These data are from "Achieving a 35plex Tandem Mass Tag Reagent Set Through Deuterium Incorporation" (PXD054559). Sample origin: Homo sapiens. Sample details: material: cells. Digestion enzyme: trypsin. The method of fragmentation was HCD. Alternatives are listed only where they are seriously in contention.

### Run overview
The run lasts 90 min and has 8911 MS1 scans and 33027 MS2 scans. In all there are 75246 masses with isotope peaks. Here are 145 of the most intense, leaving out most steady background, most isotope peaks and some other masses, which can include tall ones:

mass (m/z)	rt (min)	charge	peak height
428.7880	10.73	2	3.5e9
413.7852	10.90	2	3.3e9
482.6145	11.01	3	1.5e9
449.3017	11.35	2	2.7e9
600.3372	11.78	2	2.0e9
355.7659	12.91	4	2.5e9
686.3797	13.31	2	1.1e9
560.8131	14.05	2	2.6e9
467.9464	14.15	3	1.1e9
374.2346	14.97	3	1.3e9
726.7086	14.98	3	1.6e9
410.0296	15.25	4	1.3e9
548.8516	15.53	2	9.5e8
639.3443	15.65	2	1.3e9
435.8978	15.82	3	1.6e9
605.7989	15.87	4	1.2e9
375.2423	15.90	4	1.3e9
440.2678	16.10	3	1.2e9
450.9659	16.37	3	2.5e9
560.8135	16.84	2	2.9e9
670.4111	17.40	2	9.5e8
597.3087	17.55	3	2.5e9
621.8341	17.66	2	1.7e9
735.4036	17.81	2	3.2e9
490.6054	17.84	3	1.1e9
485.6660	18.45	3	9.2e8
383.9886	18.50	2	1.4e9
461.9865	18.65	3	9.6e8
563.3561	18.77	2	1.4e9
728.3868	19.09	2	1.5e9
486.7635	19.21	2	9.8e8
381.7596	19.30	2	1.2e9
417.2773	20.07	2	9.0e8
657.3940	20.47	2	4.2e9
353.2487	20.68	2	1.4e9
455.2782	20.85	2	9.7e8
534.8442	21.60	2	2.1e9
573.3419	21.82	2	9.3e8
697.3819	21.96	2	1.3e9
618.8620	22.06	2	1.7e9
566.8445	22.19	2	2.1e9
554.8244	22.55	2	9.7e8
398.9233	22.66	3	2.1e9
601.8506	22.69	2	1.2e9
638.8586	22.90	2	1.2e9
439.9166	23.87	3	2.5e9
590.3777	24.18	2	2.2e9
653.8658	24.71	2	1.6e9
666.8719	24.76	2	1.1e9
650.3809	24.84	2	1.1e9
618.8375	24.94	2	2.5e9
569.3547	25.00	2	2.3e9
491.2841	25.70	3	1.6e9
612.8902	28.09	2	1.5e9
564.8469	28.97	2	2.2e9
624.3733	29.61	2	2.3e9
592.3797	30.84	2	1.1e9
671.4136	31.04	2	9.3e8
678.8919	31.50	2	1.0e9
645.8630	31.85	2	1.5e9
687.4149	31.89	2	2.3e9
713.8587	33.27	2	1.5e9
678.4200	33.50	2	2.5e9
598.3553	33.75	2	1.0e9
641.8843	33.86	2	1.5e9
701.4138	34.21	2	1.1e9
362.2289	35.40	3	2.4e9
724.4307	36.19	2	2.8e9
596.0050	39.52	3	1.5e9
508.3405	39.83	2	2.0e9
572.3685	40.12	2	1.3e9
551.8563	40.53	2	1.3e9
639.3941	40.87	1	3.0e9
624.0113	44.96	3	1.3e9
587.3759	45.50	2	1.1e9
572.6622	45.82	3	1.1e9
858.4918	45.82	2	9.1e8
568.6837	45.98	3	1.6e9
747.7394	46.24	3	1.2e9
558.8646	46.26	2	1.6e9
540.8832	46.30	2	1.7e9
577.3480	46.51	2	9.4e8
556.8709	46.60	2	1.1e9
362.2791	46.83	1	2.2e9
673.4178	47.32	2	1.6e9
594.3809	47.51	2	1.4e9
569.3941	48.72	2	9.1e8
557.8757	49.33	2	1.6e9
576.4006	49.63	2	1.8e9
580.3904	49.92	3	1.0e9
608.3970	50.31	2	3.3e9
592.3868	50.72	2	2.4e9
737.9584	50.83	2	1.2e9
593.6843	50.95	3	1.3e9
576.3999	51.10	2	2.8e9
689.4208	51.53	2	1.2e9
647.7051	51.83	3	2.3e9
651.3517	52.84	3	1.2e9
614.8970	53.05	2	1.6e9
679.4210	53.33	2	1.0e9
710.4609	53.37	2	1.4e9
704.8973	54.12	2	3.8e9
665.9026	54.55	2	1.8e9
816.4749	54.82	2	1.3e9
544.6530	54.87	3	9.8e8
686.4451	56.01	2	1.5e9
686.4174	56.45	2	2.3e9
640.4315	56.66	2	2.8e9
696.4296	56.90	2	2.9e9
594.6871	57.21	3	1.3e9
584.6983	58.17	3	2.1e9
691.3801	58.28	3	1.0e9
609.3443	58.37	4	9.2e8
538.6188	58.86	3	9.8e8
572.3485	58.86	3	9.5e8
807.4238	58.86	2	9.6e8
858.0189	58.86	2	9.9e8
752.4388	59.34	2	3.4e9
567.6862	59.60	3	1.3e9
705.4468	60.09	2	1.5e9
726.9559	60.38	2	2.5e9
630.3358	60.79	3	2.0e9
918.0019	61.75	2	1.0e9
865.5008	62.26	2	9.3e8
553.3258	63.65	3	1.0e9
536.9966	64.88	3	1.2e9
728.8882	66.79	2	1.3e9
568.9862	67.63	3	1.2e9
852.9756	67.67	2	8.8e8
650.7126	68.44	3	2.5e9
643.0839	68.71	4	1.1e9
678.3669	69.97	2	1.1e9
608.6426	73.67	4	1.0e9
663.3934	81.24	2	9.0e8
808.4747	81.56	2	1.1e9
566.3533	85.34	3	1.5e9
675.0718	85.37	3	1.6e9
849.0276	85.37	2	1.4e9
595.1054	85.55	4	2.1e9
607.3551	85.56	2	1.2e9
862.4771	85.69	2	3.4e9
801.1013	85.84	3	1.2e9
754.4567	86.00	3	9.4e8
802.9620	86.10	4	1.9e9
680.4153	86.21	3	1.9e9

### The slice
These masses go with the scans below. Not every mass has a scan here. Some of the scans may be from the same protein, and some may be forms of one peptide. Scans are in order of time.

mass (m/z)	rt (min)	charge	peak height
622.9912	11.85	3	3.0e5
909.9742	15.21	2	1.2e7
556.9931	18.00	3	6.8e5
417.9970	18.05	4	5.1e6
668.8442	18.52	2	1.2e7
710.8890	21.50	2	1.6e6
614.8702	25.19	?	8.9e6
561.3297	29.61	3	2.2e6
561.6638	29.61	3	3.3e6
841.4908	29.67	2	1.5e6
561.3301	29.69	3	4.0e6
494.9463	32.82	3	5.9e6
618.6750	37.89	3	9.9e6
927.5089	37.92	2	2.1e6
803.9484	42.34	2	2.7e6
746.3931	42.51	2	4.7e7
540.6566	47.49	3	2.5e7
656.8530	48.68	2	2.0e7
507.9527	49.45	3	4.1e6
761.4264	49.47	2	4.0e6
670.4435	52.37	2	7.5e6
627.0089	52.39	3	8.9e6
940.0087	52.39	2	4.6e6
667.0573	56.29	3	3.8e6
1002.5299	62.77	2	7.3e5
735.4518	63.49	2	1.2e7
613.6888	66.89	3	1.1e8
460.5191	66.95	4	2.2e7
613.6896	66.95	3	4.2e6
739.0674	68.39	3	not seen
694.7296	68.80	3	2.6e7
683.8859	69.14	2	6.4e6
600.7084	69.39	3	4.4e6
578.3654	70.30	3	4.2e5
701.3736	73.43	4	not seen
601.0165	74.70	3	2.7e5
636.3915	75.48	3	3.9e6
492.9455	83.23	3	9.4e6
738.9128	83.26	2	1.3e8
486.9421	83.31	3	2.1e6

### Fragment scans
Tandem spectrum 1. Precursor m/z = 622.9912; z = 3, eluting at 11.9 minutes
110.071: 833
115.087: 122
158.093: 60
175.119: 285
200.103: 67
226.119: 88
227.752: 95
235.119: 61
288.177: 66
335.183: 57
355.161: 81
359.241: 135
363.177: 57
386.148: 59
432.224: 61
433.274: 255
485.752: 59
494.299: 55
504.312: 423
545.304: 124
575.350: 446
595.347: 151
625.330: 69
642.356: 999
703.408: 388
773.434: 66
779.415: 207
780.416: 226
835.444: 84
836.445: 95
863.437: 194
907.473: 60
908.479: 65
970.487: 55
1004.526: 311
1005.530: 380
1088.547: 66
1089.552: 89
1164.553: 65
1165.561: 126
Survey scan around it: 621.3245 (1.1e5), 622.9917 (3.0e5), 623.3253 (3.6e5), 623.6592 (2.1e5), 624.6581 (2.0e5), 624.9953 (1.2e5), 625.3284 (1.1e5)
ID: [+304.2071]-QAAQC[+57.0215]PQHPGEALR (confidence 0.99)
Protein: E3 ubiquitin-protein ligase TRIM56 (TRIM56, Q9BRZ2)
What each peak is: y1 +R 175.119; y3 +AL 359.241; y5 +GE 545.304; y6 +P 642.356; y7 +H 779.415; y8 +Q 907.473; y9 +P 1004.526; y10 +C[+57.0215] 1164.553; b1 +[+304.2071]-Q 433.274; b2 +A 504.312; b3 +A 575.350; b4 +Q 703.408; b5 +C[+57.0215] 863.437; b7 +PQ 1088.547; y1-NH3 158.093; y6-NH3 625.330; a5 835.444; int. AQ 200.103; int. PQ 226.119; int. HP 235.119; int. PGEA 355.161; int. PQH 363.177; int. QC[+57.0215]P 386.148; H immonium 110.071; y8 isotope 908.479; y9 isotope 1005.530; b7 isotope 1089.552

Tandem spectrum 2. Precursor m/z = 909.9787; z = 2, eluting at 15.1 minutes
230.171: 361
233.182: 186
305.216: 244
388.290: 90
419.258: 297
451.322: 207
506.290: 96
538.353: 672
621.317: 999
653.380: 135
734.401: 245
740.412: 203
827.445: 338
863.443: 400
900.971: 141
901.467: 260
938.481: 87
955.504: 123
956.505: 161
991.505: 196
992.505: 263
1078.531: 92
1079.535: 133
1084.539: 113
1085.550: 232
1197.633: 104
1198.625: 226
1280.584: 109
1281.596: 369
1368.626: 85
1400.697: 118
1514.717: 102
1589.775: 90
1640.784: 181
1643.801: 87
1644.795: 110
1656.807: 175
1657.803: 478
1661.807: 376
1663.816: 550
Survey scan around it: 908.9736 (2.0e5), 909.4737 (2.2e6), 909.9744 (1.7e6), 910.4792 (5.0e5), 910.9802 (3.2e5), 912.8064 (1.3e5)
ID: unknown

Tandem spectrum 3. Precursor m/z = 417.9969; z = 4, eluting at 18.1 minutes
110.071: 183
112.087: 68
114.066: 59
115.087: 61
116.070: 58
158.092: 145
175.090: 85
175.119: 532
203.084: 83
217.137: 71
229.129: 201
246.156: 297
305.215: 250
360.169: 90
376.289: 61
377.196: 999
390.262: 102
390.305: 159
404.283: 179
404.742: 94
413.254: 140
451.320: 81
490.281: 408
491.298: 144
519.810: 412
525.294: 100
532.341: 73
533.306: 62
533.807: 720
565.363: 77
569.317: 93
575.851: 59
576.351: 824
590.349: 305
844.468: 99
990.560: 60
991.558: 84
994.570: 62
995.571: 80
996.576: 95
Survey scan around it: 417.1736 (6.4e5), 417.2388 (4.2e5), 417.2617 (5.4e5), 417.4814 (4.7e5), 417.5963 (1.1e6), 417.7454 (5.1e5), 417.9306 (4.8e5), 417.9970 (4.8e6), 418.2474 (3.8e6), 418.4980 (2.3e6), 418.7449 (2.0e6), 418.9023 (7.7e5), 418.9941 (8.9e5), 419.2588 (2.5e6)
ID: [+304.2071]-VQHRPSGLIMAR (confidence 0.99)
Protein: Dual specificity mitogen-activated protein kinase kinase 2 (MAP2K2, P36507)
What each peak is: y1 +R 175.119; y2 +A 246.156; y3 +M 377.196; y4 +I 490.281; y8 844.468; y10++ +HR 569.317; b1 +[+304.2071]-V 404.283; b2 +Q 532.341; b4++ +HR 413.254; b7++ +PSG 533.807; b8++ +L 590.349; y1-NH3 158.092; y2-NH3 229.129; y3-NH3 360.169; b4-NH3++ 404.742; b7-NH3++ 525.294; a1 376.289; int. MA-CO 175.090; int. MA 203.084; H immonium 110.071; R-NH3 immonium 112.087; intact tag 305.215

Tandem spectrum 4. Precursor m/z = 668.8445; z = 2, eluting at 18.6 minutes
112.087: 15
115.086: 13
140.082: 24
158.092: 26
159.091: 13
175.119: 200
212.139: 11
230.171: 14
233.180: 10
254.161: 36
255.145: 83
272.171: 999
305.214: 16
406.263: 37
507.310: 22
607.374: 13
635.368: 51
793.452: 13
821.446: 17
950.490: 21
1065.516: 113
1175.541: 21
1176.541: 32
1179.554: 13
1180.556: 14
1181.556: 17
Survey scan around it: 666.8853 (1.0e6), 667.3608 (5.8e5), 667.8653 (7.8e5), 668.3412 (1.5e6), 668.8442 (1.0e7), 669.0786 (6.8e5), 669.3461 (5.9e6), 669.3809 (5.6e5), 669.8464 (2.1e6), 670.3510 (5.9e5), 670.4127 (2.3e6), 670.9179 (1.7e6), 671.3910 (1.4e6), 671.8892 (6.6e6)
ID: [+304.2071]-TTQWEDPR (confidence 0.99)
Protein: NEDD4-like E3 ubiquitin-protein ligase WWP2 (WWP2, O00308) (or a close relative)
What each peak is: y1 +R 175.119; y2 +P 272.171; b1 +[+304.2071]-T 406.263; b2 +T 507.310; b3 +Q 635.368; b4 +W 821.446; b5 +E 950.490; b6 +D 1065.516; y1-NH3 158.092; y2-H2O 254.161; y2-NH3 255.145; a3 607.374; a4 793.452; R-NH3 immonium 112.087; W immonium 159.091; intact tag 305.214

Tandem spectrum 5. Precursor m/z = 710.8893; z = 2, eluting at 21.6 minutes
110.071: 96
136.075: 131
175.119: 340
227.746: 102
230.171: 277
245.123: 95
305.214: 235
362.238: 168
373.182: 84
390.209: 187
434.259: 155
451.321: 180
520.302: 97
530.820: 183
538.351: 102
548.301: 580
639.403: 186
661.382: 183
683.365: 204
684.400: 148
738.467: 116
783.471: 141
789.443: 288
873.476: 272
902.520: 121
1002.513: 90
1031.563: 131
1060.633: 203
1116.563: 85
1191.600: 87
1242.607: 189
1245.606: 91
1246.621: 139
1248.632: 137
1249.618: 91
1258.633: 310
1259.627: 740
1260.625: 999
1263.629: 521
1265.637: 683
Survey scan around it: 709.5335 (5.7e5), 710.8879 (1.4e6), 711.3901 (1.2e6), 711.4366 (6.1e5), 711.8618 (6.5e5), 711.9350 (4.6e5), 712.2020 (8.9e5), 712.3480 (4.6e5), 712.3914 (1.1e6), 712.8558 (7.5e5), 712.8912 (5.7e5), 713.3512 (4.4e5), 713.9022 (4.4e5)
ID: [+304.2071]-NELQLEQSR (confidence 0.99)
Protein: Centrosomal protein of 70 kDa (CEP70, Q8NHQ1)
What each peak is: y1 +R 175.119; y3 +QS 390.209; y7 873.476; y8 +E 1002.513; b2 +[+304.2071]-NE 548.301; b3 +L 661.382; b4 +Q 789.443; b5 +L 902.520; b6 +E 1031.563; y2-NH3 245.123; y3-NH3 373.182; a2 520.302; intact tag 305.214
Likely co-fragmented peptide: [+304.2071]-GPPQVTSK[+304.2071], charge 2, m/z 711.43; its peaks: y1 451.321; y2 538.351; b4 684.400; y4 738.467; b5 783.471; y7 1060.633

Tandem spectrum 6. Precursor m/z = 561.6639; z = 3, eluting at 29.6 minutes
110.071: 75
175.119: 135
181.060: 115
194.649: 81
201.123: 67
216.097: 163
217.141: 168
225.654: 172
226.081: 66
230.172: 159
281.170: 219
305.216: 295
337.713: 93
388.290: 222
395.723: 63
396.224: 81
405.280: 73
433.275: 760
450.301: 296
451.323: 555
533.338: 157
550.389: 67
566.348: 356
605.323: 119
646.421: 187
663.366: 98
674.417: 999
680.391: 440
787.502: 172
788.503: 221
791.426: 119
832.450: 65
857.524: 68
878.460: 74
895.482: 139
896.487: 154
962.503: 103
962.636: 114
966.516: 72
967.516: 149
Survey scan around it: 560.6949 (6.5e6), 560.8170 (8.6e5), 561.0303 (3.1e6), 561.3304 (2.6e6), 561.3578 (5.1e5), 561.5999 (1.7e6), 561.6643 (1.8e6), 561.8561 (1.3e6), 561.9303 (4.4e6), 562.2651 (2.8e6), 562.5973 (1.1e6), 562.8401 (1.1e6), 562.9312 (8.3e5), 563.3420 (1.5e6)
ID: [+304.2071]-QQLLSQNDK[+304.2071] isolated at M+1 (confidence 0.99)
Protein: CDK5 regulatory subunit-associated protein 2 (CDK5RAP2, Q96SN8)
What each peak is: y1 +K[+304.2071] 451.323; y2 +D 566.348; y3 +N 680.391; y5 +SQ 895.482; b1 +[+304.2071]-Q 433.275; b3 +QL 674.417; b4 +L 787.502; y3-NH3 663.366; y4-NH3 791.426; y4-H2O++ 395.723; y5-NH3 878.460; a1 405.280; a2 533.338; a3 646.421; int. LS 201.123; int. SQ 216.097; intact tag 305.216; y4-H2O++ isotope 396.224; b4 isotope 788.503; y5 isotope 896.487

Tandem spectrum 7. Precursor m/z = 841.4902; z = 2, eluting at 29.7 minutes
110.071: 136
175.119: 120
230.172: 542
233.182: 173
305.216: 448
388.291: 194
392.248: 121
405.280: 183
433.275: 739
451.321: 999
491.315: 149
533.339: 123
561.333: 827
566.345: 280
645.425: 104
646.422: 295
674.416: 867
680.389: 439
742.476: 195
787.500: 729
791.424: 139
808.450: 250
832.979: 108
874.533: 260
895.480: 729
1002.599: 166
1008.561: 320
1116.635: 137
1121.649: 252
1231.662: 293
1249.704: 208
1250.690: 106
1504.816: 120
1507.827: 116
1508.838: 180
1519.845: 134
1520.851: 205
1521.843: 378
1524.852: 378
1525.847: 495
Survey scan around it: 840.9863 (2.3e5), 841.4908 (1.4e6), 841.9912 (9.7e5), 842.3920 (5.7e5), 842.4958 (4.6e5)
ID: [+304.2071]-QQLLSQNDK[+304.2071] (confidence 0.99)
Protein: CDK5 regulatory subunit-associated protein 2 (CDK5RAP2, Q96SN8)
What each peak is: y1 +K[+304.2071] 451.321; y2 +D 566.345; y3 +N 680.389; y4 +Q 808.450; y5 +S 895.480; y6 +L 1008.561; y7 +L 1121.649; y8 +Q 1249.704; b1 +[+304.2071]-Q 433.275; b2 +Q 561.333; b3 +L 674.416; b4 +L 787.500; b5 +S 874.533; b6 +Q 1002.599; b7 +N 1116.635; b8 +D 1231.662; y4-NH3 791.424; a1 405.280; a2 533.339; a3 646.422; p-NH3++ 832.979; intact tag 305.216

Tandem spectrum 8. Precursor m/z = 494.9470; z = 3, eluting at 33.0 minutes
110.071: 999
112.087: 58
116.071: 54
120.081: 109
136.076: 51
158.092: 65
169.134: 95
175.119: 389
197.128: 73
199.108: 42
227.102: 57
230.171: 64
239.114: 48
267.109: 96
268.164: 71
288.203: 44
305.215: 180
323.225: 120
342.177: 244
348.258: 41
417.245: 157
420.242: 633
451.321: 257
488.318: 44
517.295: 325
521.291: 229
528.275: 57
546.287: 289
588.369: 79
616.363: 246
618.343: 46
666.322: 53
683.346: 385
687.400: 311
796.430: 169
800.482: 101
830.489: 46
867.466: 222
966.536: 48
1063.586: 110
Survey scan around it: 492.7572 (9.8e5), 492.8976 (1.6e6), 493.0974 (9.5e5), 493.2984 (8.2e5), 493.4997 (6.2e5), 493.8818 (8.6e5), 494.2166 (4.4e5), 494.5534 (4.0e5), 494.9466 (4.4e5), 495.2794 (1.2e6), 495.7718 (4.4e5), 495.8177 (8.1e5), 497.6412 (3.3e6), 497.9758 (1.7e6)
ID: [+304.2071]-DPVALHELER (confidence 0.99)
Protein: Calmodulin-regulated spectrin-associated protein 1 (CAMSAP1, Q5T5Y3)
What each peak is: y1 +R 175.119; y3 +LE 417.245; y4 +E 546.287; y5 +H 683.346; y5++ 342.177; y6 +L 796.430; y7 +A 867.466; y8 +V 966.536; y9 +P 1063.586; b1 +[+304.2071]-D 420.242; b2 +P 517.295; b3 +V 616.363; b4 +A 687.400; b5 +L 800.482; y1-NH3 158.092; y4-H2O 528.275; y5-NH3 666.322; a3 588.369; int. PV-CO 169.134; int. PV 197.128; int. HE-CO 239.114; int. HE 267.109; int. PVA 268.164; H immonium 110.071; R-NH3 immonium 112.087; intact tag 305.215

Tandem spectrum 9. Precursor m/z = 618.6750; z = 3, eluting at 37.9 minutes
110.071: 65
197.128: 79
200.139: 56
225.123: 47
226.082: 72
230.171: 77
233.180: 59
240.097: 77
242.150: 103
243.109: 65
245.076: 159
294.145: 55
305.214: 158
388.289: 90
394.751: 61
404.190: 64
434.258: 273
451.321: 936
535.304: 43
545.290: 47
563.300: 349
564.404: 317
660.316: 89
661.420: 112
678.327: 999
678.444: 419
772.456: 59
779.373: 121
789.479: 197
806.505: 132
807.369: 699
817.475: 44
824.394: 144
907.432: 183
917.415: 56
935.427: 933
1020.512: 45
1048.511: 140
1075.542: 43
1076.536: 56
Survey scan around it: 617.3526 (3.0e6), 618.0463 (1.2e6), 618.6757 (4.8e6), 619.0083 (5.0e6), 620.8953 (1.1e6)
ID: [+304.2071]-EEDEQLQNLK[+304.2071] (confidence 0.99)
Protein: Ras association domain-containing protein 3 (RASSF3, Q86WH2)
What each peak is: y1 +K[+304.2071] 451.321; y2 +L 564.404; y3 +N 678.444; y4 +Q 806.505; b1 +[+304.2071]-E 434.258; b2 +E 563.300; b3 +D 678.327; b4 +E 807.369; b5 +Q 935.427; b6 +L 1048.511; y3-NH3 661.420; y4-NH3 789.479; b2-H2O 545.290; b3-H2O 660.316; b5-H2O 917.415; a2 535.304; a4 779.373; a5 907.432; a6 1020.512; int. QL 242.150; int. QN 243.109; int. ED 245.076; intact tag 305.214

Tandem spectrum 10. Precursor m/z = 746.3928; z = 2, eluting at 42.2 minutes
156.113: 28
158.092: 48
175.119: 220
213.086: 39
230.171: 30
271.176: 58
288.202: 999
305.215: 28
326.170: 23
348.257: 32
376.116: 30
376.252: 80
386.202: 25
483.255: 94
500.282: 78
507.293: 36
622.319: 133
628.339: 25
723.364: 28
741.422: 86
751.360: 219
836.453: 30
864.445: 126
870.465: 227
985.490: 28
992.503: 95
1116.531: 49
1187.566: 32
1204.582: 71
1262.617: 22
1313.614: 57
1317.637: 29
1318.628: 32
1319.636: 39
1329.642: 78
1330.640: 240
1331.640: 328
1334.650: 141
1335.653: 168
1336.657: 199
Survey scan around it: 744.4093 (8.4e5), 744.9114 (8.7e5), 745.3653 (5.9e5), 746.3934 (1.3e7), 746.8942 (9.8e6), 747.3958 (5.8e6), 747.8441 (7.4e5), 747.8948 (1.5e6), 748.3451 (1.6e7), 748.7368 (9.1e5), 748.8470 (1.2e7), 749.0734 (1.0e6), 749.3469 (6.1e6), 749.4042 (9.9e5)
ID: [+304.2071]-AMDEIQPDLR (confidence 0.99)
Protein: Vacuolar protein sorting-associated protein 28 homolog (VPS28, Q9UK41)
What each peak is: y1 +R 175.119; y2 +L 288.202; y4 +PD 500.282; y5 +Q 628.339; y6 +I 741.422; y7 +E 870.465; y8 +D 985.490; y9 +M 1116.531; b1 +[+304.2071]-A 376.252; b2 +M 507.293; b3 +D 622.319; b4 +E 751.360; b5 +I 864.445; b6 +Q 992.503; b8 +PD 1204.582; y1-NH3 158.092; y2-NH3 271.176; y3-NH3 386.202; y4-NH3 483.255; b8-NH3 1187.566; a1 348.257; a4 723.364; a5 836.453; int. PD 213.086; int. PDL 326.170; int. MDE 376.116; intact tag 305.215

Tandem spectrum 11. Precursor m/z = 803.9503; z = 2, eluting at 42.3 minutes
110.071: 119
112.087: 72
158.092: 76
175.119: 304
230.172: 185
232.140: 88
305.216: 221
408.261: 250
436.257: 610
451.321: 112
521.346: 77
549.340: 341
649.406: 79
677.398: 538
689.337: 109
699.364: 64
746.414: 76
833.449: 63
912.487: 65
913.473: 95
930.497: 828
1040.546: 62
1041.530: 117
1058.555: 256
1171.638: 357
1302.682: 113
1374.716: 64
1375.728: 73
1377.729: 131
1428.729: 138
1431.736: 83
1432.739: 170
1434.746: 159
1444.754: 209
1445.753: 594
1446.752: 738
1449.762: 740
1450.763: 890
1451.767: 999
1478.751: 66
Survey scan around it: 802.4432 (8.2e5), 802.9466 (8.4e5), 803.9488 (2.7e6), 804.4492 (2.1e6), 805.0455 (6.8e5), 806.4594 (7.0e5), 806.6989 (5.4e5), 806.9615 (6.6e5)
ID: [+304.2071]-MIQPSASGSLVGR (confidence 0.99)
Protein: Geminin (GMNN, O75496)
What each peak is: y1 +R 175.119; y2 +G 232.140; y8 746.414; y9 +S 833.449; y10 +P 930.497; y11 +Q 1058.555; y12 +I 1171.638; b1 +[+304.2071]-M 436.257; b2 +I 549.340; b3 +Q 677.398; y1-NH3 158.092; y10-H2O 912.487; y10-NH3 913.473; y11-H2O 1040.546; y11-NH3 1041.530; a1 408.261; a2 521.346; a3 649.406; R-NH3 immonium 112.087; intact tag 305.216

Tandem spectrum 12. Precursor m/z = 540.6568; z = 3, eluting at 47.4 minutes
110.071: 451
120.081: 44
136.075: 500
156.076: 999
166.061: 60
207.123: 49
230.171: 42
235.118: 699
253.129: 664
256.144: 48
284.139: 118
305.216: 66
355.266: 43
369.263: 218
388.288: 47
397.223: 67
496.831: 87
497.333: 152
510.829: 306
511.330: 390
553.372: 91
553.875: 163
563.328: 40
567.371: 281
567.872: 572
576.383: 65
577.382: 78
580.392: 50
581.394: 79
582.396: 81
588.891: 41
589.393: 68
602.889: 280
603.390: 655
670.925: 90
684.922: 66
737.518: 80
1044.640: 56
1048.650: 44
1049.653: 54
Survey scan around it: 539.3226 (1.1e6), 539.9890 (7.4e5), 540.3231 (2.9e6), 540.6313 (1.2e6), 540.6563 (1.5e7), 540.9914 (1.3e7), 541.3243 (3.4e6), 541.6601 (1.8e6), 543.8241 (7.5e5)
ID: [+304.2071]-K[+304.2071]PWLAYPH (confidence 0.99)
Protein: Prenylcysteine oxidase 1 (PCYOX1, Q9UHG3)
What each peak is: y1 +H 156.076; y2 +P 253.129; b1 +[+304.2071]-K[+304.2071] 737.518; b1++ 369.263; b3++ +PW 510.829; b4++ +L 567.371; b5++ +A 602.889; y2-H2O 235.118; int. PW-CO 256.144; int. PW 284.139; int. PWL 397.223; H immonium 110.071; Y immonium 136.075; intact tag 305.216; b3++ isotope 511.330

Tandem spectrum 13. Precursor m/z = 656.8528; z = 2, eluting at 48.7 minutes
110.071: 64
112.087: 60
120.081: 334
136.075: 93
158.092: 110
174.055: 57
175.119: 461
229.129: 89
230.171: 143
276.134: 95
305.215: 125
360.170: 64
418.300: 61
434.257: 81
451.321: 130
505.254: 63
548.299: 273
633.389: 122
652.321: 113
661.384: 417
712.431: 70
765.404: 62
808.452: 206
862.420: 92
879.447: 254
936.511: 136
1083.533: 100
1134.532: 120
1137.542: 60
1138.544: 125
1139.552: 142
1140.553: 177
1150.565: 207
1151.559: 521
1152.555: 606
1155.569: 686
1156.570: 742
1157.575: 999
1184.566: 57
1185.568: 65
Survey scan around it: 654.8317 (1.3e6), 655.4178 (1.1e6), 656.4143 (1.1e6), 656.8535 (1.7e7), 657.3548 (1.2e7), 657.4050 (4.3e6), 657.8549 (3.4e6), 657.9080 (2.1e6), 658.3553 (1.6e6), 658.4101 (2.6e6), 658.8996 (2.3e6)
ID: [+304.2071]-ENIFQMAR (confidence 0.99)
Protein: Sorting nexin-27 (SNX27, Q96L92)
What each peak is: y1 +R 175.119; y4 +QMA 505.254; y5 +F 652.321; y6 +I 765.404; y7 +N 879.447; b1 +[+304.2071]-E 434.257; b2 +N 548.299; b3 +I 661.384; b4 +F 808.452; b5 +Q 936.511; y1-NH3 158.092; y2-NH3 229.129; y3-NH3 360.170; y7-NH3 862.420; a3 633.389; R-NH3 immonium 112.087; F immonium 120.081; intact tag 305.215

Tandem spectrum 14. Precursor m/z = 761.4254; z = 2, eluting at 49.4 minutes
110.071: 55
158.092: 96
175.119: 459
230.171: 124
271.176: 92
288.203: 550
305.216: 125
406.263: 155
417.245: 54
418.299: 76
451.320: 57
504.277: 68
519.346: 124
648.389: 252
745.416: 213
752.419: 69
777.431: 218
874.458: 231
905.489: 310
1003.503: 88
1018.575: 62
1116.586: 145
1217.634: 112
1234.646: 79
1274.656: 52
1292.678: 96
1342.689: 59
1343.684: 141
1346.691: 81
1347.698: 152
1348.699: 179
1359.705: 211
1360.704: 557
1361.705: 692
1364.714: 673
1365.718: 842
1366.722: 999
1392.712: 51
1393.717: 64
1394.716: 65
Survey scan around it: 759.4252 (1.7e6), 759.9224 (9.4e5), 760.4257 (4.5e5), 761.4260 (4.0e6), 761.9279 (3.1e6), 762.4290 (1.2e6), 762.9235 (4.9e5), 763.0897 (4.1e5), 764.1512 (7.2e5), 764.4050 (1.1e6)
ID: [+304.2071]-TLEEQISEIR (confidence 0.99)
Protein: CDK5 regulatory subunit-associated protein 2 (CDK5RAP2, Q96SN8)
What each peak is: y1 +R 175.119; y2 +I 288.203; y3 +E 417.245; y4 +S 504.277; y6 +QI 745.416; y7 +E 874.458; y8 +E 1003.503; y9 +L 1116.586; b1 +[+304.2071]-T 406.263; b2 +L 519.346; b3 +E 648.389; b4 +E 777.431; b5 +Q 905.489; b6 +I 1018.575; b8 +SE 1234.646; y1-NH3 158.092; y2-NH3 271.176; p-H2O++ 752.419; intact tag 305.216

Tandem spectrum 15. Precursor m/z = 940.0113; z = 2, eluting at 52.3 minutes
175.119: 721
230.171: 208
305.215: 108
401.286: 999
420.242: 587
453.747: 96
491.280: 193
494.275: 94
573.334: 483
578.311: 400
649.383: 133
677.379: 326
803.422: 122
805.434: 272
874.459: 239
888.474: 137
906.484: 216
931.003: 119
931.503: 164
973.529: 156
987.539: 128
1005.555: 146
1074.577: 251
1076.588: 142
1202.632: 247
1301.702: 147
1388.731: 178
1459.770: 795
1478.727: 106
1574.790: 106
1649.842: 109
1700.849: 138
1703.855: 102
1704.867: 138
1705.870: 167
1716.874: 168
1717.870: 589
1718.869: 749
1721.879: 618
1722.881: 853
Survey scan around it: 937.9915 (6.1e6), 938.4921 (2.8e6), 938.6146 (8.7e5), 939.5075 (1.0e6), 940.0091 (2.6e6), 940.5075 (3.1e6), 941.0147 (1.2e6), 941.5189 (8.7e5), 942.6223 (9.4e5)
ID: [+304.2071]-DASVQTVATEGDLLR (confidence 0.99)
Protein: CDK5 regulatory subunit-associated protein 2 (CDK5RAP2, Q96SN8)
What each peak is: y1 +R 175.119; y3 +LL 401.286; y5 +GD 573.334; y7 +TE 803.422; y8 +A 874.459; y9 +V 973.529; y10 +T 1074.577; y11 +Q 1202.632; y12 +V 1301.702; y13 +S 1388.731; y14 +A 1459.770; b1 +[+304.2071]-D 420.242; b2 +A 491.280; b3 +S 578.311; b4 +V 677.379; b5 +Q 805.434; b6 +T 906.484; b7 +V 1005.555; b8 +A 1076.588; b12 1478.727; b6-H2O 888.474; b7-H2O 987.539; b13-NH3 1574.790; a4 649.383; p-H2O++ 931.003; p-NH3++ 931.503; intact tag 305.215

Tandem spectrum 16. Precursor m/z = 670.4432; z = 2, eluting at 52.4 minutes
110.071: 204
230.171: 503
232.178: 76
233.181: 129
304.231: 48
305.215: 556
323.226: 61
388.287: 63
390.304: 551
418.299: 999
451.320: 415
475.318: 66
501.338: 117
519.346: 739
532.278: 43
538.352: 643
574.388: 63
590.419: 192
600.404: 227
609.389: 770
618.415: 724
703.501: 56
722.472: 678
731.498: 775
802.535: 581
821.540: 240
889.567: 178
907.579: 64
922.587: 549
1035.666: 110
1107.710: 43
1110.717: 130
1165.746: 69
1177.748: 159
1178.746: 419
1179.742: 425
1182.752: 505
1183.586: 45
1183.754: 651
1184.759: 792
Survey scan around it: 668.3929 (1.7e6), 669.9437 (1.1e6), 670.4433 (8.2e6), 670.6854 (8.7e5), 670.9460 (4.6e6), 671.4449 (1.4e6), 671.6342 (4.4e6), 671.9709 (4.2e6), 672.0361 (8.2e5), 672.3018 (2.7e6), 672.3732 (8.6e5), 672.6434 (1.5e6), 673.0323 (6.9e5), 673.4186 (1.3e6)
ID: [+304.2071]-ITVLASK[+304.2071] (confidence 0.99)
Protein: Protein PTHB1 (BBS9, Q3SYG4)
What each peak is: y1 +K[+304.2071] 451.320; y2 +S 538.352; y3 +A 609.389; y4 +L 722.472; y5 +V 821.540; y6 +T 922.587; b1 +[+304.2071]-I 418.299; b2 +T 519.346; b3 +V 618.415; b4 +L 731.498; b5 +A 802.535; b6 +S 889.567; b2-H2O 501.338; b3-H2O 600.404; a1 390.304; a3 590.419; a4 703.501; intact tag 305.215

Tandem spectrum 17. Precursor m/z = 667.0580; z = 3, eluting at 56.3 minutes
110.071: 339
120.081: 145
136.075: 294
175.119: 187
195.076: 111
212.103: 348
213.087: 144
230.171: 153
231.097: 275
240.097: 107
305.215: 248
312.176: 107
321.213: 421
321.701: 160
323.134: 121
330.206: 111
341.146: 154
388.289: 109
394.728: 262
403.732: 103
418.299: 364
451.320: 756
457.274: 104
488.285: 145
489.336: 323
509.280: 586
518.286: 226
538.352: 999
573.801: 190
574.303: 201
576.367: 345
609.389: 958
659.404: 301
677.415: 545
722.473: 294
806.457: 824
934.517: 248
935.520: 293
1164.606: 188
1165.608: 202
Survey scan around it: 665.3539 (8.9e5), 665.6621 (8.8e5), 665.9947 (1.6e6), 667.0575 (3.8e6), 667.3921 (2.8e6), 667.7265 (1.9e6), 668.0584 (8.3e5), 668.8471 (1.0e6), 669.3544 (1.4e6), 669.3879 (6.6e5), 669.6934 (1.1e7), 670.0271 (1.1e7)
ID: [+304.2071]-LASTEQTELLASK[+304.2071] (confidence 0.99)
Protein: CDK5 regulatory subunit-associated protein 2 (CDK5RAP2, Q96SN8)
What each peak is: y1 +K[+304.2071] 451.320; y2 +S 538.352; y3 +A 609.389; y4 +L 722.473; b1 +[+304.2071]-L 418.299; b2 +A 489.336; b3 +S 576.367; b4 +T 677.415; b5 +E 806.457; b6 +Q 934.517; b8 +TE 1164.606; b4-H2O 659.404; int. TE-H2O 213.087; int. TE 231.097; intact tag 305.215; b6 isotope 935.520; b8 isotope 1165.608

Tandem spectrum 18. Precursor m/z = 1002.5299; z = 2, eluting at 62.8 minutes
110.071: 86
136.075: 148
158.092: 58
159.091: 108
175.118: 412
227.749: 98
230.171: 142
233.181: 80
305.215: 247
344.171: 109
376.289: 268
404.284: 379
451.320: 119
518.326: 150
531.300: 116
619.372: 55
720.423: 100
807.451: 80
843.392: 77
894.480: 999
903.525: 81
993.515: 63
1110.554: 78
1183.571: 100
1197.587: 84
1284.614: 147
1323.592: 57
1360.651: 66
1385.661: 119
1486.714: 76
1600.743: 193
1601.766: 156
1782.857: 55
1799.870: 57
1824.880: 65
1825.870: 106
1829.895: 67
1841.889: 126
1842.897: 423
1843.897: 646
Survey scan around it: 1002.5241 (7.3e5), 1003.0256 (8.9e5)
ID: [+304.2071]-VNTTTSSDSYIGLWR (confidence 0.90)
Protein: Protein furry homolog-like (FRYL, O94915)
What each peak is: y1 +R 175.118; y4 +GLW 531.300; y6 +YI 807.451; y7 +S 894.480; y10 +SSD 1183.571; y11 +T 1284.614; y12 +T 1385.661; y13 +T 1486.714; y14 +N 1600.743; b1 +[+304.2071]-V 404.284; b2 +N 518.326; b3 +T 619.372; b4 +T 720.423; b8 1110.554; b9 +S 1197.587; b10 +Y 1360.651; b14 1829.895; y1-NH3 158.092; y2-NH3 344.171; a1 376.289; p-H2O++ 993.515; Y immonium 136.075; W immonium 159.091; intact tag 305.215

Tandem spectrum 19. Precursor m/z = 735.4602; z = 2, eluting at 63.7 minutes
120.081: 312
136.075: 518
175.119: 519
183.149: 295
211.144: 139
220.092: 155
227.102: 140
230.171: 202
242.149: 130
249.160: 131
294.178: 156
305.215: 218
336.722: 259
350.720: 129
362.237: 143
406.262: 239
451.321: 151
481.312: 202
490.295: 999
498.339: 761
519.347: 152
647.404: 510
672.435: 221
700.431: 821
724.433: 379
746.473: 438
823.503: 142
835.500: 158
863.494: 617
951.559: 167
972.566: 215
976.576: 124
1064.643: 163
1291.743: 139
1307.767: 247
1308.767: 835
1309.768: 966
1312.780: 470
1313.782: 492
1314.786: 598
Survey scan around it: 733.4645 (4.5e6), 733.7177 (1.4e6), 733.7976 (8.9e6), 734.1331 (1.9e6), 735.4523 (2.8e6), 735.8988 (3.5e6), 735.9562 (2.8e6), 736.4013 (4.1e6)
ID: [+304.2071]-TIQVPEPILR (confidence 0.90)
Protein: ATP-dependent RNA helicase DHX30 (DHX30, Q7L2E3)
What each peak is: y1 +R 175.119; y4 +PIL 498.339; y6 +PE 724.433; y7 +V 823.503; y8 +Q 951.559; y9 +I 1064.643; b1 +[+304.2071]-T 406.262; b2 +I 519.347; b3 +Q 647.404; b4 +V 746.473; b6 +PE 972.566; y4-NH3 481.312; intact tag 305.215

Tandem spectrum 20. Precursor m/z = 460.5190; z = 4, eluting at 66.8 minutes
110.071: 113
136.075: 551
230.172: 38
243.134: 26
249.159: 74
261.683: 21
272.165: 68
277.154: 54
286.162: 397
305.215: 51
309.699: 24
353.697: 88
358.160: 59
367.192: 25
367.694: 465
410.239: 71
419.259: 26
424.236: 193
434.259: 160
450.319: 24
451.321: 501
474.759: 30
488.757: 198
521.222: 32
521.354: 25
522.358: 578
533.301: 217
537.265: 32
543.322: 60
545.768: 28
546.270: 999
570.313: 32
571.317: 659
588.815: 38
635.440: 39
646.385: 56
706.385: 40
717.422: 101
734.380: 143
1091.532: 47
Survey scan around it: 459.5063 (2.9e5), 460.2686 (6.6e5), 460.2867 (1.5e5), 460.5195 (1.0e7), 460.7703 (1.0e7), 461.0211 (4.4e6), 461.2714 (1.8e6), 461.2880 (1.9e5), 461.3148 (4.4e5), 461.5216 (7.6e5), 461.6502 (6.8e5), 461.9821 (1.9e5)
ID: [+304.2071]-EHYLEDILAK[+304.2071] (confidence 0.99)
Protein: ATP-dependent RNA helicase DHX30 (DHX30, Q7L2E3)
What each peak is: y1 +K[+304.2071] 451.321; y2 +A 522.358; y2++ 261.683; y3 +L 635.440; b1 +[+304.2071]-E 434.259; b2 +H 571.317; b2++ 286.162; b3 +Y 734.380; b3++ 367.694; b4++ +L 424.236; b5++ +E 488.757; b6 +D 1091.532; b6++ 546.270; b2-H2O++ 277.154; b6-H2O++ 537.265; a2 543.322; a3 706.385; int. LE 243.134; int. LED 358.160; int. YLED 521.222; H immonium 110.071; Y immonium 136.075; intact tag 305.215

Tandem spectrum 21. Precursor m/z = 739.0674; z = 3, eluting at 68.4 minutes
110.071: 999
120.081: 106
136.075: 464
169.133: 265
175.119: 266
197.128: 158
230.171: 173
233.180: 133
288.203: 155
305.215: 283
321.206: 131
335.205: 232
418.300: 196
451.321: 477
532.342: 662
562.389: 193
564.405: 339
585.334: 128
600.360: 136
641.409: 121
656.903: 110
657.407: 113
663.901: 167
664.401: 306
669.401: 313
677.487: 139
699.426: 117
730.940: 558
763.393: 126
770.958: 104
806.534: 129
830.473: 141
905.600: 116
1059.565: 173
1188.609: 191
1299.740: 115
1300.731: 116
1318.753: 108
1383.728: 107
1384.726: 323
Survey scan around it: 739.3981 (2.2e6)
ID: [+304.2071]-LNHYPVESSWIAPELR (confidence 0.80)
Protein: ATP-dependent RNA helicase DHX30 (DHX30, Q7L2E3), if the peptide is right
What each peak is: y1 +R 175.119; y2 +L 288.203; y5 +APE 585.334; y12 1383.728; b1 +[+304.2071]-L 418.300; b2 +N 532.342; b3 +H 669.401; b3++ 335.205; a3 641.409; H immonium 110.071; Y immonium 136.075; intact tag 305.215

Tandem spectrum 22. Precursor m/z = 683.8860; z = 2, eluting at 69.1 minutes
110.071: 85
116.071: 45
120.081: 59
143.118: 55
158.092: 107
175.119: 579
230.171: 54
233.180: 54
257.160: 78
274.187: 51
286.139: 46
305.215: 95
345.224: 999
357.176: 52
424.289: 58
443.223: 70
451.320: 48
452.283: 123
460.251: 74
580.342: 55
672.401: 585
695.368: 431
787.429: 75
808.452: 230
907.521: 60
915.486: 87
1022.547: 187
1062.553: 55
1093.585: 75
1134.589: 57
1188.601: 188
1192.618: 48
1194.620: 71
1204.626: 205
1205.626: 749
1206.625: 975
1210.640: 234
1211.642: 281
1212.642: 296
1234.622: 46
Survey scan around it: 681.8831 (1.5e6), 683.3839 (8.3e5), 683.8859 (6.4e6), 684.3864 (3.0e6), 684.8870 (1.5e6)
ID: [+304.2071]-FQDLVDAVR (confidence 0.99)
Protein: Thrombospondin-1 (THBS1, P07996)
What each peak is: y1 +R 175.119; y2 +V 274.187; y3 +A 345.224; y4 +D 460.251; y6 +LV 672.401; y7 +D 787.429; y8 +Q 915.486; b1 +[+304.2071]-F 452.283; b2 +Q 580.342; b3 +D 695.368; b4 +L 808.452; b5 +V 907.521; b6 +D 1022.547; b7 +A 1093.585; y1-NH3 158.092; y2-NH3 257.160; y4-NH3 443.223; a1 424.289; int. VDA 286.139; int. QDL 357.176; F immonium 120.081; intact tag 305.215

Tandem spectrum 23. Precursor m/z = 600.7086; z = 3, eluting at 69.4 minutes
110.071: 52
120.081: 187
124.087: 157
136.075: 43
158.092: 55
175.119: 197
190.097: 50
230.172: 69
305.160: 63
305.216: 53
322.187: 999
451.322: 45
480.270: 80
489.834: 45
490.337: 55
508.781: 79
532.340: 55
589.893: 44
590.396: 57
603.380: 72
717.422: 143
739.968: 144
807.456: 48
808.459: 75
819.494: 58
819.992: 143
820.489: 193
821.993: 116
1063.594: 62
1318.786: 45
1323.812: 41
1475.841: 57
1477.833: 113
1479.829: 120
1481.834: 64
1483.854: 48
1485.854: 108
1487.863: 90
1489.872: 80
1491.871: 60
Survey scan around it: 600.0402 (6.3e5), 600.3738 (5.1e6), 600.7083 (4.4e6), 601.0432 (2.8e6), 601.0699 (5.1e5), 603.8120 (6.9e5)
ID: [+304.2071]-K[+304.2071]LQLSLADFR isolated at M+1 (confidence 0.75)
Protein: Pescadillo homolog (PES1, O00541), if the peptide is right
What each peak is: y1 +R 175.119; y2 +F 322.187; b3++ +[+304.2071]-K[+304.2071]LQ 489.834; b5++ +LS 589.893; y1-NH3 158.092; y2-NH3 305.160; F immonium 120.081; intact tag 305.216; b3++ isotope 490.337; b5++ isotope 590.396

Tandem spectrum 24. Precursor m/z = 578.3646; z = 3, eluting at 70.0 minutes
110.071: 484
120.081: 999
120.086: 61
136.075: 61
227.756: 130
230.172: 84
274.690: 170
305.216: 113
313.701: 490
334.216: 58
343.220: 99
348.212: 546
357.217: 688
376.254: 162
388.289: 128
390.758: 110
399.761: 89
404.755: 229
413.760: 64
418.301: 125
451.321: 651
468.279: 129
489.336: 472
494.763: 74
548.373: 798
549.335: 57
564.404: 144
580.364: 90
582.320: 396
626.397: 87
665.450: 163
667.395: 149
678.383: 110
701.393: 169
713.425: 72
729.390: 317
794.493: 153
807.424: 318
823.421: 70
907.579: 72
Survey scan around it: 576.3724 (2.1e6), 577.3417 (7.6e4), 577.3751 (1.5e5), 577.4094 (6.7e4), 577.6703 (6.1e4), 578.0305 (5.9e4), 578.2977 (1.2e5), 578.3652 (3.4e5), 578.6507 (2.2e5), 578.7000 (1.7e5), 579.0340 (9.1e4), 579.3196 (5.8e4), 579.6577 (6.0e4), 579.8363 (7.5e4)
ID: [+304.2071]-AIHSLIETLK[+304.2071] (confidence 0.99)
Protein: Protein furry homolog-like (FRYL, O94915)
What each peak is: y1 +K[+304.2071] 451.321; y2 +L 564.404; y3 +T 665.450; y4 +E 794.493; y5 +I 907.579; b1 +[+304.2071]-A 376.254; b2 +I 489.336; b3 +H 626.397; b3++ 313.701; b4 +S 713.425; b4++ 357.217; b5++ +L 413.760; b4-H2O++ 348.212; b5-H2O++ 404.755; H immonium 110.071; intact tag 305.216

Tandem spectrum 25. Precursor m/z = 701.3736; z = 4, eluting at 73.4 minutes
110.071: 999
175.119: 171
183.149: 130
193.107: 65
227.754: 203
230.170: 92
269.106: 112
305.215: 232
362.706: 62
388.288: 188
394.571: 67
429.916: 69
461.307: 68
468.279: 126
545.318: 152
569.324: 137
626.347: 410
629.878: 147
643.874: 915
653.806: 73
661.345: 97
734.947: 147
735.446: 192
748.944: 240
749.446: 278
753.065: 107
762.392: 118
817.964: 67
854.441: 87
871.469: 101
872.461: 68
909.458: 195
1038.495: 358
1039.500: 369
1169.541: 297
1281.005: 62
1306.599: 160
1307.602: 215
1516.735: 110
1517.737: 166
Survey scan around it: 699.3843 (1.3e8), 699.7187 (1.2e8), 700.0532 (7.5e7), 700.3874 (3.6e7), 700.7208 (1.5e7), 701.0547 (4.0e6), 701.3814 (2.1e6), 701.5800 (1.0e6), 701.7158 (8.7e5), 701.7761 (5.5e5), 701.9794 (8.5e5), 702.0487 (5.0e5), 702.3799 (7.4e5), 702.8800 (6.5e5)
ID: [+304.2071]-YTGPMK[+304.2071]PIHMEFTNMLQR (confidence 0.99)
Protein: Extracellular sulfatase Sulf-2 (SULF2, Q8IWU5)
What each peak is: y1 +R 175.119; y5 661.345; y6 +T 762.392; y7 +F 909.458; y8 +E 1038.495; y9 +M 1169.541; y10 +H 1306.599; y10++ 653.806; y12 +PI 1516.735; b1 +[+304.2071]-Y 468.279; b2 +T 569.324; b3 +G 626.347; b5 +PM 854.441; b6++ +K[+304.2071] 643.874; b8++ +PI 748.944; b9+++ +H 545.318; int. HM 269.106; H immonium 110.071; intact tag 305.215; b8++ isotope 749.446; y8 isotope 1039.500; y10 isotope 1307.602; y12 isotope 1517.737

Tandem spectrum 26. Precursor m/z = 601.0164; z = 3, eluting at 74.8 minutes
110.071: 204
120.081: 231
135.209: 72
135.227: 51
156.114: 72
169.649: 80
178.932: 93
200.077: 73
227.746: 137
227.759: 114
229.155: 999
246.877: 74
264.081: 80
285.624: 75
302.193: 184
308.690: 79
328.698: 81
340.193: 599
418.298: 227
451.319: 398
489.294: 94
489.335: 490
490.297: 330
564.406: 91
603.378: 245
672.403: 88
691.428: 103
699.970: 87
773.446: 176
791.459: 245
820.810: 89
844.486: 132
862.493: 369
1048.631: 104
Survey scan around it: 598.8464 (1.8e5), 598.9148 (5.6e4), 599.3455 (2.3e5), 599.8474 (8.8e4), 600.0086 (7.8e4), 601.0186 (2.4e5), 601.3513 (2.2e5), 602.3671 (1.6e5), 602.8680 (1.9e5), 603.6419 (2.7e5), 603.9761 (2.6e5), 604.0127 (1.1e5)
ID: no peptide assigned

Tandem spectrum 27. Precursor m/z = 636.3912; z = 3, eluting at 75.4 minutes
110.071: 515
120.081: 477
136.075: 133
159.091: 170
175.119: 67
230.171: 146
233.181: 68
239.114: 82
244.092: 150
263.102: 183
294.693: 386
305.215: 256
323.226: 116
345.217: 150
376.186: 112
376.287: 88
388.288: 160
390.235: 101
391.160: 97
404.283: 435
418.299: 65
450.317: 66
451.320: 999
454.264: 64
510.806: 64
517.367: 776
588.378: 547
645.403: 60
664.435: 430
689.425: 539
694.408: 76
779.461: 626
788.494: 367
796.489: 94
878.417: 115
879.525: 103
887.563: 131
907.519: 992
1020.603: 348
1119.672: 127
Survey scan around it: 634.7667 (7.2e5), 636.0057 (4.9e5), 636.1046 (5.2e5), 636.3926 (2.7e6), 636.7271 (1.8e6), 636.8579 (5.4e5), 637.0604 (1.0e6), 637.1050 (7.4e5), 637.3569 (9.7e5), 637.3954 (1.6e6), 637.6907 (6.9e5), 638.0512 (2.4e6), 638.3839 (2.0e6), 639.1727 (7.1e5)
ID: [+304.2071]-VIFDQLVVTHK[+304.2071] (confidence 0.99)
Protein: CDK5 regulatory subunit-associated protein 2 (CDK5RAP2, Q96SN8)
What each peak is: y1 +K[+304.2071] 451.320; y2 +H 588.378; y2++ 294.693; y3 +T 689.425; y3++ 345.217; y4 +V 788.494; y5 +V 887.563; b1 +[+304.2071]-V 404.283; b2 +I 517.367; b3 +F 664.435; b4 +D 779.461; b5 +Q 907.519; b6 +L 1020.603; b7 +V 1119.672; a1 376.287; a5 879.525; int. TH 239.114; int. DQ 244.092; int. FD 263.102; int. IFD 376.186; int. FDQ 391.160; H immonium 110.071; F immonium 120.081; intact tag 305.215

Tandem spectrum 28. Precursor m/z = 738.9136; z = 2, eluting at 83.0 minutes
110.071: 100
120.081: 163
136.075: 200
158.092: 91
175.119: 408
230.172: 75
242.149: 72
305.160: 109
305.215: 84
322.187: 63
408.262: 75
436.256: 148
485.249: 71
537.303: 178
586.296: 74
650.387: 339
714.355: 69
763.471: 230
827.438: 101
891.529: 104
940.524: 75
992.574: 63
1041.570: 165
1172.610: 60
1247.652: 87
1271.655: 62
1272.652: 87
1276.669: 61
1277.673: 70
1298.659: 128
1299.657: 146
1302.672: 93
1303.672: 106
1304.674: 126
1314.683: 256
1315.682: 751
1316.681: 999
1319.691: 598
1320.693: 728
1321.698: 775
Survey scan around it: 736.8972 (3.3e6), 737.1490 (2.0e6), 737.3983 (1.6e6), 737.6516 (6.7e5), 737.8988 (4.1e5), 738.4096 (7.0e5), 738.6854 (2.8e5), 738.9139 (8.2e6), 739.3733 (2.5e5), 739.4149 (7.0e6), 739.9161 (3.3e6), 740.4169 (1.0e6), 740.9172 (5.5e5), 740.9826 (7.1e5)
ID: [+304.2071]-MTILQTYFR (confidence 0.99)
Protein: V-type proton ATPase subunit G 1 (ATP6V1G1, O75348)
What each peak is: y1 +R 175.119; y2 +F 322.187; y3 +Y 485.249; y4 +T 586.296; y5 +Q 714.355; y6 +L 827.438; y7 +I 940.524; y8 +T 1041.570; b1 +[+304.2071]-M 436.256; b2 +T 537.303; b3 +I 650.387; b4 +L 763.471; b5 +Q 891.529; b6 +T 992.574; y1-NH3 158.092; y2-NH3 305.160; a1 408.262; F immonium 120.081; Y immonium 136.075; intact tag 305.215

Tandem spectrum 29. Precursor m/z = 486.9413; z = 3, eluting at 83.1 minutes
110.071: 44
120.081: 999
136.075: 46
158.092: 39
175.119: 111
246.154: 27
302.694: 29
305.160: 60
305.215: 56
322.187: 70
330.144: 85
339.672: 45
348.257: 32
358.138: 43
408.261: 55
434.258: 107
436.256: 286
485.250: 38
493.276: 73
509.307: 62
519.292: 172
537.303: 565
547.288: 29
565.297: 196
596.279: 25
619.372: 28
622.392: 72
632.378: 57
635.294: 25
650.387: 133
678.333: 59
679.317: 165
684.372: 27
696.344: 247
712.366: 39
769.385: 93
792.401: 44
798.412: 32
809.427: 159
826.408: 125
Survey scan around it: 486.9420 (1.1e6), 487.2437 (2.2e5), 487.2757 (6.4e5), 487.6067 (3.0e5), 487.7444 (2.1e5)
Compared with scan 28, this peptide measures about 18.01 Da lighter. Recurring here: scan 28's b1, b2, b3, y1, y2 and y3. Shifted by that mass: that scan's y5 to 696.344, y6 to 809.427.
ID: [+304.2071]-MTILQT[-18.0106]YFR (confidence 0.90)
Protein: V-type proton ATPase subunit G 1 (ATP6V1G1, O75348)
What each peak is: y1 +R 175.119; y2 +F 322.187; y3 +Y 485.250; y5 +QT[-18.0106] 696.344; y6 +L 809.427; b1 +[+304.2071]-M 436.256; b2 +T 537.303; b3 +I 650.387; y1-NH3 158.092; y2-NH3 305.160; y5-H2O 678.333; y5-NH3 679.317; y5-H2O++ 339.672; y6-NH3 792.401; b2-H2O 519.292; b3-H2O 632.378; a1 408.261; a2 509.307; a3 622.392; F immonium 120.081; Y immonium 136.075; intact tag 305.215

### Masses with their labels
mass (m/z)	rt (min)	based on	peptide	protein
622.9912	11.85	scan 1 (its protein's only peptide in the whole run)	[+304.2071]-QAAQC[+57.0215]PQHPGEALR	TRIM56 (rests on one peptide)
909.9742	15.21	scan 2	unknown	-
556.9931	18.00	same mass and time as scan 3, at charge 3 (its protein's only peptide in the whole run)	[+304.2071]-VQHRPSGLIMAR	MAP2K2 (rests on one peptide)
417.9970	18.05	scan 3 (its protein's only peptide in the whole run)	[+304.2071]-VQHRPSGLIMAR	MAP2K2 (rests on one peptide)
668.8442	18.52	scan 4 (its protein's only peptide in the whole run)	[+304.2071]-TTQWEDPR	WWP2 (or a close relative) (rests on one peptide)
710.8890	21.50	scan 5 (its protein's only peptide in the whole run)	[+304.2071]-NELQLEQSR	CEP70 (rests on one peptide)
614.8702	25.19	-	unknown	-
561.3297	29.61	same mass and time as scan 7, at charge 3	[+304.2071]-QQLLSQNDK[+304.2071]	CDK5RAP2
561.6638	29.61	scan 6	[+304.2071]-QQLLSQNDK[+304.2071] isolated at M+1	CDK5RAP2
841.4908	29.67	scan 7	[+304.2071]-QQLLSQNDK[+304.2071]	CDK5RAP2
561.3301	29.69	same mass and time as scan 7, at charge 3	[+304.2071]-QQLLSQNDK[+304.2071]	CDK5RAP2
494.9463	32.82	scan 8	[+304.2071]-DPVALHELER	CAMSAP1
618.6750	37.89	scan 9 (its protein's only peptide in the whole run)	[+304.2071]-EEDEQLQNLK[+304.2071]	RASSF3 (rests on one peptide)
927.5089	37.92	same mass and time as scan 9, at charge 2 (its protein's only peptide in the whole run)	[+304.2071]-EEDEQLQNLK[+304.2071]	RASSF3 (rests on one peptide)
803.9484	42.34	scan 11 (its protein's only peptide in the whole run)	[+304.2071]-MIQPSASGSLVGR	GMNN (rests on one peptide)
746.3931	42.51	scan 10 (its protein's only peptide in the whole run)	[+304.2071]-AMDEIQPDLR	VPS28 (rests on one peptide)
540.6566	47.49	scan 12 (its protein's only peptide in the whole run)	[+304.2071]-K[+304.2071]PWLAYPH	PCYOX1 (rests on one peptide)
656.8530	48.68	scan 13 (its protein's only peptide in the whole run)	[+304.2071]-ENIFQMAR	SNX27 (rests on one peptide)
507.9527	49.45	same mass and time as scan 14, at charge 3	[+304.2071]-TLEEQISEIR	CDK5RAP2
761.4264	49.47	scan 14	[+304.2071]-TLEEQISEIR	CDK5RAP2
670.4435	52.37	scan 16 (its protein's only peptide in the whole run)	[+304.2071]-ITVLASK[+304.2071]	BBS9 (rests on one peptide)
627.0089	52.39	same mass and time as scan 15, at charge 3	[+304.2071]-DASVQTVATEGDLLR	CDK5RAP2
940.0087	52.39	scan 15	[+304.2071]-DASVQTVATEGDLLR	CDK5RAP2
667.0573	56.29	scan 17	[+304.2071]-LASTEQTELLASK[+304.2071]	CDK5RAP2
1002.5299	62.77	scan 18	[+304.2071]-VNTTTSSDSYIGLWR	FRYL
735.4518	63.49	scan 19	[+304.2071]-TIQVPEPILR	DHX30
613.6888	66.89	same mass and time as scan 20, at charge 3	[+304.2071]-EHYLEDILAK[+304.2071]	DHX30
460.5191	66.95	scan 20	[+304.2071]-EHYLEDILAK[+304.2071]	DHX30
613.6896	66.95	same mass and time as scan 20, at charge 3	[+304.2071]-EHYLEDILAK[+304.2071]	DHX30
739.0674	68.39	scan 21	[+304.2071]-LNHYPVESSWIAPELR (uncertain)	DHX30, if the peptide is right
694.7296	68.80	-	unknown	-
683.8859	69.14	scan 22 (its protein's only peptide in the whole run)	[+304.2071]-FQDLVDAVR	THBS1 (rests on one peptide)
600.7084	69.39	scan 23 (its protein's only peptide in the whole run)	[+304.2071]-K[+304.2071]LQLSLADFR isolated at M+1 (uncertain)	PES1, if the peptide is right (rests on one peptide)
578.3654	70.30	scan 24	[+304.2071]-AIHSLIETLK[+304.2071]	FRYL
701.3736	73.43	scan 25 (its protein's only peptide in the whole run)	[+304.2071]-YTGPMK[+304.2071]PIHMEFTNMLQR	SULF2 (rests on one peptide)
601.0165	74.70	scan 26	unknown	-
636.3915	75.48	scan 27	[+304.2071]-VIFDQLVVTHK[+304.2071]	CDK5RAP2
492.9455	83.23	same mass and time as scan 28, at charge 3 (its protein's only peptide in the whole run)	[+304.2071]-MTILQTYFR	ATP6V1G1 (rests on one peptide)
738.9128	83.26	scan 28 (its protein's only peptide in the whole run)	[+304.2071]-MTILQTYFR	ATP6V1G1 (rests on one peptide)
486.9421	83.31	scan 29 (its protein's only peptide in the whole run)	[+304.2071]-MTILQT[-18.0106]YFR	ATP6V1G1 (rests on one peptide)

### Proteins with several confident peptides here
- Scans 6, 7, 14, 15, 17 and 27: 5 peptides of CDK5 regulatory subunit-associated protein 2 (CDK5RAP2, Q96SN8). These scans cover residues 607-616, 695-707, 870-884, 1544-1552 and 1855-1865 of its 1893 residues.
- Scans 18 and 24: 2 peptides of Protein furry homolog-like (FRYL, O94915). These scans cover residues 851-865 and 2904-2913 of its 3013 residues.
- Scans 19 and 20: 2 peptides of ATP-dependent RNA helicase DHX30 (DHX30, Q7L2E3). These scans cover residues 347-356 and 620-629 of its 1194 residues. Scan 21 may belong here too.